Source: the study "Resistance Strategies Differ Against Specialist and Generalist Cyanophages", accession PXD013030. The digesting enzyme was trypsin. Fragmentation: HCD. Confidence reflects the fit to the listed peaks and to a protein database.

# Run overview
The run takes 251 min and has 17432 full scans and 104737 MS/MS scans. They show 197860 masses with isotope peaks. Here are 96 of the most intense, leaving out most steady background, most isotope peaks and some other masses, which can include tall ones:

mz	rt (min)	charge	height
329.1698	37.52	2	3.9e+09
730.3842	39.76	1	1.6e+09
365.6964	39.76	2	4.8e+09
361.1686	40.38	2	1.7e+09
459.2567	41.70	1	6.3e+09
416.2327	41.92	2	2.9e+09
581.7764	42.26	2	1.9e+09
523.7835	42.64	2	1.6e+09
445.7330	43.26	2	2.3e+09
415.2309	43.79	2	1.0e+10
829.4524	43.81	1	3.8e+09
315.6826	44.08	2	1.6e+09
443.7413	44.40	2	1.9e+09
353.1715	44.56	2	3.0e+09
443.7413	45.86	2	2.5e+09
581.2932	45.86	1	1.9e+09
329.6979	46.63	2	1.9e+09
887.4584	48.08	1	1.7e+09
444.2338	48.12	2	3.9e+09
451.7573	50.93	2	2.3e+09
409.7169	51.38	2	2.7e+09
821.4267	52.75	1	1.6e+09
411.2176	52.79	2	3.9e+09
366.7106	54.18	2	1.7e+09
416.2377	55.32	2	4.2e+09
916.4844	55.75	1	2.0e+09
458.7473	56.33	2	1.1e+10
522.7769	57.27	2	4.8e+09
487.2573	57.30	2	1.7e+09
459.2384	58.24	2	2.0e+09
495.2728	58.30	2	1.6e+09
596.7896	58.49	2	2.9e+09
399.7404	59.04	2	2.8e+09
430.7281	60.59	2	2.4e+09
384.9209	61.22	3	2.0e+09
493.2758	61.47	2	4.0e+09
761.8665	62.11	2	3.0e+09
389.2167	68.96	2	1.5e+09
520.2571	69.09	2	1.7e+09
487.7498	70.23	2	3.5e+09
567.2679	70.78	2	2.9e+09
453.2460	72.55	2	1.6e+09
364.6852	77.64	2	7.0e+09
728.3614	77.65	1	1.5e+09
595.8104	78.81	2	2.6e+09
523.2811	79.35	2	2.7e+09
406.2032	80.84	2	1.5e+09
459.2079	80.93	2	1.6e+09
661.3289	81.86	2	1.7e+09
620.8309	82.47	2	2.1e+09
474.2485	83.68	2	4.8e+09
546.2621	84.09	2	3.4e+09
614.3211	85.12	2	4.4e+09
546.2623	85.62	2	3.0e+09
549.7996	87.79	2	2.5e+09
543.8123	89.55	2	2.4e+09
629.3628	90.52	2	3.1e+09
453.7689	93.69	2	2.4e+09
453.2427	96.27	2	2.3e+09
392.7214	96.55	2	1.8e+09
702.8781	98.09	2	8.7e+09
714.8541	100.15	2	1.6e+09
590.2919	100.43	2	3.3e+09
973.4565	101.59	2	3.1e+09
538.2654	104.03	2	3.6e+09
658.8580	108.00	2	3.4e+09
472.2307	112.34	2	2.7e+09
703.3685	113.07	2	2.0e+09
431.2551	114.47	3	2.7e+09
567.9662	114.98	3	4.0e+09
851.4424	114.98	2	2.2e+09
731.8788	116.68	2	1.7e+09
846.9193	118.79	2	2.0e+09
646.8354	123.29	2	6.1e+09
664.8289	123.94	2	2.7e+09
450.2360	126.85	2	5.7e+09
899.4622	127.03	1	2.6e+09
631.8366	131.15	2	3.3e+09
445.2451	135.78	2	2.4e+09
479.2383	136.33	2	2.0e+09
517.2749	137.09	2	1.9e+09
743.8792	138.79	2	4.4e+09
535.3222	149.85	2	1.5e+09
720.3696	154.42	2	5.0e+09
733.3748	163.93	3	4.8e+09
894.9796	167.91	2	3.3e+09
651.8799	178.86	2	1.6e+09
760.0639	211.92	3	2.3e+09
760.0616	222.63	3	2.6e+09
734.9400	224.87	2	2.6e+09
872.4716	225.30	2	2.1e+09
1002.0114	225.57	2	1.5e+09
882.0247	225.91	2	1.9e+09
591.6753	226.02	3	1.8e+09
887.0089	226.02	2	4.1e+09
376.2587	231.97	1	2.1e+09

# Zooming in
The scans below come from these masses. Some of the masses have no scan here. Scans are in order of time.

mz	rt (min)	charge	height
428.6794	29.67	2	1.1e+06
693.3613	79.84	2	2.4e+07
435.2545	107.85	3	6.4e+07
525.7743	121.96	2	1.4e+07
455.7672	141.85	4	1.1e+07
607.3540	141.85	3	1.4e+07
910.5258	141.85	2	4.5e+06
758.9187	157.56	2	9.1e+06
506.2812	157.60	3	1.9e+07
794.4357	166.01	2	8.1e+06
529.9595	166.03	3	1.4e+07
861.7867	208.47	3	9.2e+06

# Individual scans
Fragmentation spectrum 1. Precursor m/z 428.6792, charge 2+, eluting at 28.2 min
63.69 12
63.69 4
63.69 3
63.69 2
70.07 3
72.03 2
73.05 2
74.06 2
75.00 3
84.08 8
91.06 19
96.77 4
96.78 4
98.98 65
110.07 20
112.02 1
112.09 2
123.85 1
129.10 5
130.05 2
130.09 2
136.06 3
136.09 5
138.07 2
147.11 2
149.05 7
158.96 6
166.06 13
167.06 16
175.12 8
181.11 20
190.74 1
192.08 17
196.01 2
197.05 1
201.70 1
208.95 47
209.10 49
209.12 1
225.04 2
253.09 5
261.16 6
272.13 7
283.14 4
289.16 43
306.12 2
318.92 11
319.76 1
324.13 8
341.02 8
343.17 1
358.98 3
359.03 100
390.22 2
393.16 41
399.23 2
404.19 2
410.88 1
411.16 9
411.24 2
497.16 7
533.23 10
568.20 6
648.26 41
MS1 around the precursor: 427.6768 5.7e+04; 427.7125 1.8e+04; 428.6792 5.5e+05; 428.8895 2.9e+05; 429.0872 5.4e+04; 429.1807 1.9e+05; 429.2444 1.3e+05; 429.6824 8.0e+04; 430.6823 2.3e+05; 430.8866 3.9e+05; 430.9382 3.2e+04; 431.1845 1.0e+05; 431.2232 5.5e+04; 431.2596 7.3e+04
Proposed peptide: AHDEDNR
P(correct): 0.99
Peak labels: 175.12 is y1 +R, 289.16 is y2 +N, 404.19 is y3 +D, 533.23 is y4 +E, 648.26 is y5 +D, 393.16 is y6 2+ +H, 209.10 is b2 +AH, 324.13 is b3 +D, 568.20 is b5 +ED, 272.13 is y2-NH3, 306.12 is b3-H2O, 181.11 is a2, 497.16 is int(HDED), 110.07 is immonium H, 112.09 is immonium R-NH3

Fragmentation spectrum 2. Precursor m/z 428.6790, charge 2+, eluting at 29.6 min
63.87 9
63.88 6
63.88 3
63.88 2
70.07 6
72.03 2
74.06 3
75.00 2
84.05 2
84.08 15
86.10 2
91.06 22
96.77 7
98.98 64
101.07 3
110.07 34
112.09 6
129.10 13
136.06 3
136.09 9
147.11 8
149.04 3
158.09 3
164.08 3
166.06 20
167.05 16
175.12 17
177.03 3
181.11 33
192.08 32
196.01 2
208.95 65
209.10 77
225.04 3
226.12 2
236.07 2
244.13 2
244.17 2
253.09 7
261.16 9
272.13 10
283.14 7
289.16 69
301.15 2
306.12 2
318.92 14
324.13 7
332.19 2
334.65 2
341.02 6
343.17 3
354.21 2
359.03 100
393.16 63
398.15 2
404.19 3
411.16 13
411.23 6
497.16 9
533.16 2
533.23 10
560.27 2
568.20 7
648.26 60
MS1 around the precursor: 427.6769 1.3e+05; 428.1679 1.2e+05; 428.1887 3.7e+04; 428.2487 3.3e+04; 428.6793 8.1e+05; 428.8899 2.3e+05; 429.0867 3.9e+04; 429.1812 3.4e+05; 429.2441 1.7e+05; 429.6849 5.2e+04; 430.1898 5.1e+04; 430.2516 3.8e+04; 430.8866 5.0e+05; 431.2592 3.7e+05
The same precursor as scan 1. The peaks in common include scan 1's b3, b5, y1, y2, y3, y4, y5 and y6 2+.
Proposed peptide: AHDEDNR
P(correct): 0.90
Peak labels: 175.12 is y1 +R, 289.16 is y2 +N, 404.19 is y3 +D, 533.23 is y4 +E, 648.26 is y5 +D, 393.16 is y6 2+ +H, 209.10 is b2 +AH, 324.13 is b3 +D, 568.20 is b5 +ED, 158.09 is y1-NH3, 272.13 is y2-NH3, 306.12 is b3-H2O, 181.11 is a2, 253.09 is int(HD), 497.16 is int(HDED), 84.05 is immonium E-H2O, 110.07 is immonium H, 112.09 is immonium R-NH3

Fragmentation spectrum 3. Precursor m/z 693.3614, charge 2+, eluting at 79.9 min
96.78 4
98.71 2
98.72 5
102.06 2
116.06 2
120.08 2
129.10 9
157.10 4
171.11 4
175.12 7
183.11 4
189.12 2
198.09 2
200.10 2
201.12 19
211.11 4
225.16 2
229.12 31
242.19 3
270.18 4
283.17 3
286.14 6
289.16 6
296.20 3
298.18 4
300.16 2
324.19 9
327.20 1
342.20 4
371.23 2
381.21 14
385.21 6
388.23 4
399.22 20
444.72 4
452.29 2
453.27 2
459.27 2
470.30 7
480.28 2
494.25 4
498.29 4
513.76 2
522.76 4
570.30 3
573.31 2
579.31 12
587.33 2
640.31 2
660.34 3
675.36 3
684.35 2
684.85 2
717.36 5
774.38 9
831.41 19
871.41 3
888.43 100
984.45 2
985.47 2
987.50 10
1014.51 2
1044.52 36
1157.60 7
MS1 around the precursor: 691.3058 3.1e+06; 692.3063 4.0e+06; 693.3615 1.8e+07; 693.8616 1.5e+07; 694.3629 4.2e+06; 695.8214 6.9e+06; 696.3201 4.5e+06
Proposed peptide: EVIGVGGGGSNAVNR
P(correct): 0.99
Peak labels: 175.12 is y1 +R, 289.16 is y2 +N, 388.23 is y3 +V, 459.27 is y4 +A, 573.31 is y5 +N, 660.34 is y6 +S, 717.36 is y7 +G, 774.38 is y8 +G, 831.41 is y9 +G, 888.43 is y10 +G, 444.72 is y10 2+, 987.50 is y11 +V, 494.25 is y11 2+, 1044.52 is y12 +G, 522.76 is y12 2+, 1157.60 is y13 +I, 579.31 is y13 2+, 229.12 is b2 +EV, 342.20 is b3 +I, 399.22 is b4 +G, 498.29 is b5 +V, 871.41 is y10-NH3, 513.76 is y12-H2O 2+, 570.30 is y13-H2O 2+, 211.11 is b2-H2O, 324.19 is b3-H2O, 381.21 is b4-H2O, 480.28 is b5-H2O, 102.06 is a1, 201.12 is a2, 371.23 is a4, 470.30 is a5, 684.35 is precursor-H2O 2+, 684.85 is precursor-NH3 2+, 129.10 is int(GV-CO), 157.10 is int(GV), 171.11 is int(IG), 270.18 is int(VIG), 327.20 is int(IGVG)

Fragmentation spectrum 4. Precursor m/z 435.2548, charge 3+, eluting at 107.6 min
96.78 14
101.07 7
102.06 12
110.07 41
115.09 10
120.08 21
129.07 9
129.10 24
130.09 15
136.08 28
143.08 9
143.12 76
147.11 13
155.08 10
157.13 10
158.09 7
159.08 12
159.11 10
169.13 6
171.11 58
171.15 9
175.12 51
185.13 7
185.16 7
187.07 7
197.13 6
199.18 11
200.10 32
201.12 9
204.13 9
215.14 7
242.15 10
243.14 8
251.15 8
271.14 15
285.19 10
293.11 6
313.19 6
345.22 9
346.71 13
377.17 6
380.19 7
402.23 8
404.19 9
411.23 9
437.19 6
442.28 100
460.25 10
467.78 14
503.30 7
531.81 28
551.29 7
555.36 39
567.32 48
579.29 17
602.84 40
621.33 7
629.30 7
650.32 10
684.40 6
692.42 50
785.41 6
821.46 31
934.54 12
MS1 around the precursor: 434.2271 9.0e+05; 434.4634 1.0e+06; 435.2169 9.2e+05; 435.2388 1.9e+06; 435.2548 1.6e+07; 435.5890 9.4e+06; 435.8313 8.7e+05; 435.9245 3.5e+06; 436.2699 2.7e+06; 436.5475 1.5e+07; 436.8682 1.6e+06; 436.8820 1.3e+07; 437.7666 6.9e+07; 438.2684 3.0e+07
Proposed peptide: VAAGALEHLPVAR
P(correct): 0.99
Peak labels: 175.12 is y1 +R, 345.22 is y3 +VA, 442.28 is y4 +P, 555.36 is y5 +L, 692.42 is y6 +H, 346.71 is y6 2+, 821.46 is y7 +E, 411.23 is y7 2+, 934.54 is y8 +L, 467.78 is y8 2+, 503.30 is y9 2+ +A, 531.81 is y10 2+ +G, 567.32 is y11 2+ +A, 602.84 is y12 2+ +A, 171.11 is b2 +VA, 242.15 is b3 +A, 158.09 is y1-NH3, 402.23 is y7-H2O 2+, 143.12 is a2, 101.07 is int(AG-CO), 115.09 is int(AA-CO), 129.07 is int(AG), 143.08 is int(AA), 157.13 is int(AL-CO), 169.13 is int(PV-CO), 185.13 is int(AL), 197.13 is int(PV), 200.10 is int(AAG), 215.14 is int(LE-CO), 243.14 is int(LE), 251.15 is int(HL), 271.14 is int(AAGA), 313.19 is int(AGAL), 380.19 is int(LEH), 102.06 is immonium E, 110.07 is immonium H

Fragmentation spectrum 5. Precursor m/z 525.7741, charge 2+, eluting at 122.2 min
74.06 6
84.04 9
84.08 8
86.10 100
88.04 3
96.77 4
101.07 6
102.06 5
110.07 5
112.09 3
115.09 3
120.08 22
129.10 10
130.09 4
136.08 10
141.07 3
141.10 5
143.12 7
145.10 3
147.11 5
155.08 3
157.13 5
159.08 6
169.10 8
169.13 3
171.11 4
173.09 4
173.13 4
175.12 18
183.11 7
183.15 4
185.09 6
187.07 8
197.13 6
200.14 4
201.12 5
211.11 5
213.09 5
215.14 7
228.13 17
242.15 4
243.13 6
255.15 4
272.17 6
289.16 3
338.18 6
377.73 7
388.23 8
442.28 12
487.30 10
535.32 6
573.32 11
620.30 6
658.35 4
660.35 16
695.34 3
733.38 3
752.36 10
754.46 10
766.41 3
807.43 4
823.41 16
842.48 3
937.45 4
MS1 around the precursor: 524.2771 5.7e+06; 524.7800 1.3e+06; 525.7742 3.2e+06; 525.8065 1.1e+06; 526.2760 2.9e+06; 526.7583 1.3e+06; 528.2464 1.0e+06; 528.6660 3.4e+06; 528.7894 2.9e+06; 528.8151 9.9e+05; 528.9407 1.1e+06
Proposed peptide: LNYSMGLPR
P(correct): 0.99
Peak labels: 175.12 is y1 +R, 272.17 is y2 +P, 442.28 is y4 +GL, 573.32 is y5 +M, 660.35 is y6 +S, 823.41 is y7 +Y, 937.45 is y8 +N, 228.13 is b2 +LN, 255.15 is y2-NH3, 211.11 is b2-NH3, 200.14 is a2, 143.12 is int(GL-CO), 171.11 is int(GL), 86.10 is immonium L/I, 112.09 is immonium R-NH3, 136.08 is immonium Y

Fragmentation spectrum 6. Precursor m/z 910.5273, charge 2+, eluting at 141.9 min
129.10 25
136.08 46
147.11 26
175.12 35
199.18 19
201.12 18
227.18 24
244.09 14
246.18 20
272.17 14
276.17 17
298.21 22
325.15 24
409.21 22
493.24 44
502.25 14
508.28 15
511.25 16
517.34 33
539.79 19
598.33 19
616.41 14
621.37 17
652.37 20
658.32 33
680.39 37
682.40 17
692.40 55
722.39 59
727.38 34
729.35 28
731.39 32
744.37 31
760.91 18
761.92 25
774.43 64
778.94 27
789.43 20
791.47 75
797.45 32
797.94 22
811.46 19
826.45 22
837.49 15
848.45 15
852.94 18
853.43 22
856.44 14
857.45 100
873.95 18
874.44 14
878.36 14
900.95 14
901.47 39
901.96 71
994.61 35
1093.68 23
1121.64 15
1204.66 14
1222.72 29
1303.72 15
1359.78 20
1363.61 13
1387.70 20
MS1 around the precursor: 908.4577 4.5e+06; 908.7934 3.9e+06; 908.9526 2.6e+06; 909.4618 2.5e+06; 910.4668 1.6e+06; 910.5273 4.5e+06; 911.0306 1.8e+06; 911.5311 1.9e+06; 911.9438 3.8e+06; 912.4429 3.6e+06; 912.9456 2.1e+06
Proposed peptide: LIAYHEVGHAIVGTLVK
P(correct): 0.99
Peak labels: 147.11 is y1 +K, 246.18 is y2 +V, 517.34 is y5 +GTL, 616.41 is y6 +V, 994.61 is y10, 1093.68 is y11 +V, 1222.72 is y12 +E, 1359.78 is y13 +H, 680.39 is y13 2+, 761.92 is y14 2+ +Y, 797.45 is y15 2+ +A, 227.18 is b2 +LI, 298.21 is b3 +A, 598.33 is b5 +YH, 727.38 is b6 +E, 826.45 is b7 +V, 1204.66 is b11, 1303.72 is b12 +V, 652.37 is b12 2+, 731.39 is b14 2+ +GT, 837.49 is b16 2+ +LV, 129.10 is y1-H2O, 722.39 is b14-H2O 2+, 778.94 is b15-H2O 2+, 199.18 is a2, 136.08 is immonium Y, 797.94 is y15 2+ isotope

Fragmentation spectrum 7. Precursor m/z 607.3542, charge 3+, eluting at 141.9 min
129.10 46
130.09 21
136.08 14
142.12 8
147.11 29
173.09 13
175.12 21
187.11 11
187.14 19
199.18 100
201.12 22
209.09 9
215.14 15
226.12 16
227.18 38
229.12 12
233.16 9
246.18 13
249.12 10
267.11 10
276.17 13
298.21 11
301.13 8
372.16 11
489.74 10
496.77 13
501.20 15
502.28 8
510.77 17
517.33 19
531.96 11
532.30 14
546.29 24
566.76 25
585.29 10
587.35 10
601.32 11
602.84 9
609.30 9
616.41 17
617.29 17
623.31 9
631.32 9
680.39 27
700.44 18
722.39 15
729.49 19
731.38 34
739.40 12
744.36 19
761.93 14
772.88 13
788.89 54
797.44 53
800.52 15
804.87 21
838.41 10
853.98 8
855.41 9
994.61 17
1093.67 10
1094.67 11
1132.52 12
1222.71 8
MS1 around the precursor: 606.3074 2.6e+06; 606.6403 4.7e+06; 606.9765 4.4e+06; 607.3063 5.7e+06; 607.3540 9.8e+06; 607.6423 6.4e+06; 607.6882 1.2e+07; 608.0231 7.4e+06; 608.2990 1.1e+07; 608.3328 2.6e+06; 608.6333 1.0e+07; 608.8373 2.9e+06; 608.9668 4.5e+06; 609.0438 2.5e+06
Same neutral mass as scan 6, at another charge and at about the same time. Recurring here: scan 6's y5, y6, y10, y11, y12, y13 2+, y14 2+ and y15 2+.
Proposed peptide: LIAYHEVGHAIVGTLVK
P(correct): 0.99
Peak labels: 147.11 is y1 +K, 246.18 is y2 +V, 517.33 is y5 +GTL, 616.41 is y6 +V, 729.49 is y7 +I, 800.52 is y8 +A, 994.61 is y10 +GH, 1093.67 is y11 +V, 1222.71 is y12 +E, 680.39 is y13 2+ +H, 761.93 is y14 2+ +Y, 797.44 is y15 2+ +A, 531.96 is y15 3+, 853.98 is y16 2+ +I, 227.18 is b2 +LI, 298.21 is b3 +A, 510.77 is b9 2+, 546.29 is b10 2+ +A, 129.10 is y1-H2O, 130.09 is y1-NH3, 722.39 is b14-H2O 2+, 199.18 is a2, 187.14 is int(TL-CO), 201.12 is int(EV-CO), 215.14 is int(TL), 229.12 is int(EV), 267.11 is int(HE), 301.13 is int(YH), 372.16 is int(AYH), 501.20 is int(AYHE), 136.08 is immonium Y, 532.30 is y15 3+ isotope, 1094.67 is y11 isotope

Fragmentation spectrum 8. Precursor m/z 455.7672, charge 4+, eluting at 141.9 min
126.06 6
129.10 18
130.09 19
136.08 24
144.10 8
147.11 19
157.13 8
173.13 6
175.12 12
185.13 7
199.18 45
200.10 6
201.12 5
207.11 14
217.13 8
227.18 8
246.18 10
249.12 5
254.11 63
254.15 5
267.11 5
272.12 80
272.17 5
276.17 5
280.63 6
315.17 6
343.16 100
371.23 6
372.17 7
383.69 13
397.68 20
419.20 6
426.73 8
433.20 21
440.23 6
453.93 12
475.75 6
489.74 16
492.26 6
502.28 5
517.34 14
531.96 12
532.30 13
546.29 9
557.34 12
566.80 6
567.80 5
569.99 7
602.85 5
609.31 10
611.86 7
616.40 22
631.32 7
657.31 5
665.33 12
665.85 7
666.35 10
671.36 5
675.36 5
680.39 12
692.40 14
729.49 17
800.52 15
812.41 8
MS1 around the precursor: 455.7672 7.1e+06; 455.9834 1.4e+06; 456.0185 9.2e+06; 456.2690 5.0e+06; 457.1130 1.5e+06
Same neutral mass as scan 6, in a different charge state and at about the same time. The peaks in common include scan 6's b2, y1, y2, y5, y6 and y13 2+.
Proposed peptide: LIAYHEVGHAIVGTLVK
P(correct): 0.99
Peak labels: 147.11 is y1 +K, 246.18 is y2 +V, 517.34 is y5 +GTL, 616.40 is y6 +V, 729.49 is y7 +I, 800.52 is y8 +A, 611.86 is y12 2+, 680.39 is y13 2+ +H, 453.93 is y13 3+, 531.96 is y15 3+ +AY, 227.18 is b2 +LI, 546.29 is b10 2+, 129.10 is y1-H2O, 130.09 is y1-NH3, 199.18 is a2, 371.23 is int(IVGT), 372.17 is int(AYH), 136.08 is immonium Y, 532.30 is y15 3+ isotope

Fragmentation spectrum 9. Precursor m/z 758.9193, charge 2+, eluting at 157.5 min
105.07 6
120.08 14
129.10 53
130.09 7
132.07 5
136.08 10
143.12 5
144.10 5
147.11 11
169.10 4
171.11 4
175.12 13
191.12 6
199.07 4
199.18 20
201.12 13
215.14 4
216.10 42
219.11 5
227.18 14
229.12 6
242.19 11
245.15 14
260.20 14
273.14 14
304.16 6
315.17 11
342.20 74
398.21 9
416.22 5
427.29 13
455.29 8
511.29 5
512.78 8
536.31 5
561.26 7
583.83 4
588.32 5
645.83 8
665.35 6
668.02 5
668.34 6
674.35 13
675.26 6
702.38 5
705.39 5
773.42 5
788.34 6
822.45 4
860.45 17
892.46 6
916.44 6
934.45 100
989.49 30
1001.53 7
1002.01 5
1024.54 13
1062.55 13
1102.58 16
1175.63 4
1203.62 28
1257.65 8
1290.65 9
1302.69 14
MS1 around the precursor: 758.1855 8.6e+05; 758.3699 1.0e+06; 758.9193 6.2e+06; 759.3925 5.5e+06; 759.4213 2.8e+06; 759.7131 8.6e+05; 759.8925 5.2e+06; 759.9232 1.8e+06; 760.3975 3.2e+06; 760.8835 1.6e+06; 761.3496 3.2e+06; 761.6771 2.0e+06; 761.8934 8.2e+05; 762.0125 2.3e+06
Proposed peptide: LLDLKPGDEFEIK
P(correct): 0.99
Peak labels: 147.11 is y1 +K, 260.20 is y2 +I, 536.31 is y4 +FE, 665.35 is y5 +E, 934.45 is y8 +PGD, 1062.55 is y9 +K, 1175.63 is y10 +L, 588.32 is y10 2+, 1290.65 is y11 +D, 645.83 is y11 2+, 702.38 is y12 2+ +L, 227.18 is b2 +LL, 342.20 is b3 +D, 455.29 is b4 +L, 1257.65 is b11, 129.10 is y1-H2O, 130.09 is y1-NH3, 242.19 is y2-H2O, 916.44 is y8-H2O, 199.18 is a2, 427.29 is a4, 201.12 is int(LD-CO), 229.12 is int(LD), 398.21 is int(KPGD), 675.26 is int(PGDEFE), 120.08 is immonium F

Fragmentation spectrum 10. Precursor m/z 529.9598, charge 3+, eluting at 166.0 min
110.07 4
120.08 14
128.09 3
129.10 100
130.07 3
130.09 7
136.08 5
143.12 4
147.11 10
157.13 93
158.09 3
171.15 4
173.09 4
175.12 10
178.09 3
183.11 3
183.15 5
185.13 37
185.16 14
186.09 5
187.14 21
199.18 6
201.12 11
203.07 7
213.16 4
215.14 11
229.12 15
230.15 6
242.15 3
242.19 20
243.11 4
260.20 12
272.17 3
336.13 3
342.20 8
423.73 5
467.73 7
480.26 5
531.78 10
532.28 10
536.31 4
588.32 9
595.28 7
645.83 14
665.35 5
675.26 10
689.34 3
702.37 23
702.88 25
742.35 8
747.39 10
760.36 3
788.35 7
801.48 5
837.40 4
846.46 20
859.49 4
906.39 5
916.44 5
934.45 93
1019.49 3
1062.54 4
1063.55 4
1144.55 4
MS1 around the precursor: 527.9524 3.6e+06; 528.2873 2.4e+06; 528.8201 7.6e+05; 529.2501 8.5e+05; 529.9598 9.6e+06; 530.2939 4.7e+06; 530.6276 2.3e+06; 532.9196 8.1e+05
Compared with scan 9, this peptide measures about 71.03 Da heavier. The peaks in common include that scan's y2, y4, y5, y8, y9, y10 2+, y11 2+ and y12 2+.
Proposed peptide: ALLDLKPGDEFEIK
P(correct): 0.99
Peak labels: 147.11 is y1 +K, 260.20 is y2 +I, 536.31 is y4 +FE, 665.35 is y5 +E, 837.40 is y7 +GD, 934.45 is y8 +P, 467.73 is y8 2+, 1062.54 is y9 +K, 531.78 is y9 2+, 588.32 is y10 2+ +L, 645.83 is y11 2+ +D, 702.37 is y12 2+ +L, 185.13 is b2 +AL, 129.10 is y1-H2O, 130.09 is y1-NH3, 242.19 is y2-H2O, 916.44 is y8-H2O, 157.13 is a2, 201.12 is int(LD-CO), 229.12 is int(LD), 342.20 is int(LLD), 675.26 is int(PGDEFE), 120.08 is immonium F, 532.28 is y9 2+ isotope, 702.88 is y12 2+ isotope, 1063.55 is y9 isotope

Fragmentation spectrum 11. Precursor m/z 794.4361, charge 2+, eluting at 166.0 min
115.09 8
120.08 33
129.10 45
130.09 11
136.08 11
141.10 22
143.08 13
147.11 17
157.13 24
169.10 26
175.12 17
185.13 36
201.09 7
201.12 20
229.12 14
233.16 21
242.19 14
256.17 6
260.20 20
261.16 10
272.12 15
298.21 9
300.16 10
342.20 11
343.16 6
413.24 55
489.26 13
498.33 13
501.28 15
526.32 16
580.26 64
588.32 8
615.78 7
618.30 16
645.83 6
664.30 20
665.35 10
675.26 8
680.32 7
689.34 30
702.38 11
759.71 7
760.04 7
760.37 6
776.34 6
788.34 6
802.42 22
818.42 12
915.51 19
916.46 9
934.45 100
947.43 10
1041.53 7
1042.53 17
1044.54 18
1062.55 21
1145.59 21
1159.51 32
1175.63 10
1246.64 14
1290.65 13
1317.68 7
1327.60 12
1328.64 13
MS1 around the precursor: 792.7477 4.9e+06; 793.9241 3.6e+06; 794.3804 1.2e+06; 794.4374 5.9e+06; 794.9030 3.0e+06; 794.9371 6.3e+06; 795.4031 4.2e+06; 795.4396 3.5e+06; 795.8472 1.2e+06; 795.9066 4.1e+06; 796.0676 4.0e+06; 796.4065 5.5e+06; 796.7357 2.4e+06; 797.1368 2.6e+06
Same neutral mass as scan 10, in a different charge state and at about the same time. Recurring here: that scan's y1, y2, y5, y8, y9, y10 2+, y11 2+ and y12 2+.
Proposed peptide: ALLDLKPGDEFEIK
P(correct): 0.99
Peak labels: 147.11 is y1 +K, 260.20 is y2 +I, 665.35 is y5 +EFE, 934.45 is y8 +PGD, 1062.55 is y9 +K, 1175.63 is y10 +L, 588.32 is y10 2+, 1290.65 is y11 +D, 645.83 is y11 2+, 702.38 is y12 2+ +L, 185.13 is b2 +AL, 298.21 is b3 +L, 413.24 is b4 +D, 526.32 is b5 +L, 129.10 is y1-H2O, 130.09 is y1-NH3, 242.19 is y2-H2O, 1044.54 is y9-H2O, 157.13 is a2, 498.33 is a5, 342.20 is int(LLD), 675.26 is int(PGDEFE), 120.08 is immonium F

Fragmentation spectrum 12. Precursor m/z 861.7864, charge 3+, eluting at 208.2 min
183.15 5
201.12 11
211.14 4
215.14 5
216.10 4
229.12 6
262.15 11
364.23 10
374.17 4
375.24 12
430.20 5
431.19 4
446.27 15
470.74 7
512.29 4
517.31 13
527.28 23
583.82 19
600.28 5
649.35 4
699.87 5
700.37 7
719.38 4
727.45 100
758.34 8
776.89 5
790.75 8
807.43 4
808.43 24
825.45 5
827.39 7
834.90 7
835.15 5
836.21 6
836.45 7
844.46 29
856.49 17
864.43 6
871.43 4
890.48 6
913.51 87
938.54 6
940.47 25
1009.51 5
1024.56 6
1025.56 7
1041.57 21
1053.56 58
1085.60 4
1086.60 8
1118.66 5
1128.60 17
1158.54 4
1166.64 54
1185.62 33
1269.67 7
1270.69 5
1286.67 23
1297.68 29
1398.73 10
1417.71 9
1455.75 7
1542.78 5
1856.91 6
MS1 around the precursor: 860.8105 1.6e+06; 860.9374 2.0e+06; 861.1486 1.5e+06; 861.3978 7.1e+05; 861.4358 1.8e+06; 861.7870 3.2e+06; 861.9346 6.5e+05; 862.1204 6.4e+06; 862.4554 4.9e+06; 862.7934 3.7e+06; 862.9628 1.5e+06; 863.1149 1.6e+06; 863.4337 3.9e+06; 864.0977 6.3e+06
Proposed peptide: DLPDRETLLLMTGSQGEPLAALSR
P(correct): 0.99
Peak labels: 262.15 is y2 +SR, 375.24 is y3 +L, 446.27 is y4 +A, 517.31 is y5 +A, 727.45 is y7 +PL, 364.23 is y7 2+, 856.49 is y8 +E, 913.51 is y9 +G, 1041.57 is y10 +Q, 1128.60 is y11 +S, 1185.62 is y12 +G, 1286.67 is y13 +T, 1417.71 is y14 +M, 229.12 is b2 +DL, 827.39 is b7, 940.47 is b8 +L, 470.74 is b8 2+, 1053.56 is b9 +L, 527.28 is b9 2+, 1166.64 is b10 +L, 583.82 is b10 2+, 1297.68 is b11 +M, 649.35 is b11 2+, 1398.73 is b12 +T, 699.87 is b12 2+, 1455.75 is b13 +G, 1542.78 is b14 +S, 864.43 is b16 2+ +QG, 1856.91 is b17 +E, 719.38 is b13-H2O 2+, 201.12 is a2, 1025.56 is a9, 183.15 is int(LP-CO), 211.14 is int(LP), 215.14 is int(TL), 216.10 is int(SQ), 374.17 is int(TGSQ), 700.37 is b12 2+ isotope

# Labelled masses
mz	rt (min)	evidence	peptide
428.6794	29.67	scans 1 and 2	AHDEDNR
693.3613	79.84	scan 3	EVIGVGGGGSNAVNR
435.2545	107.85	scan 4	VAAGALEHLPVAR
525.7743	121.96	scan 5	LNYSMGLPR
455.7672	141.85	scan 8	LIAYHEVGHAIVGTLVK
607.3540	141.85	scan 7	LIAYHEVGHAIVGTLVK
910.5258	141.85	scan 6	LIAYHEVGHAIVGTLVK
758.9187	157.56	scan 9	LLDLKPGDEFEIK
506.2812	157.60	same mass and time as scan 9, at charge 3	LLDLKPGDEFEIK
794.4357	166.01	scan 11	ALLDLKPGDEFEIK
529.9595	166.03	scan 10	ALLDLKPGDEFEIK
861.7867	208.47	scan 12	DLPDRETLLLMTGSQGEPLAALSR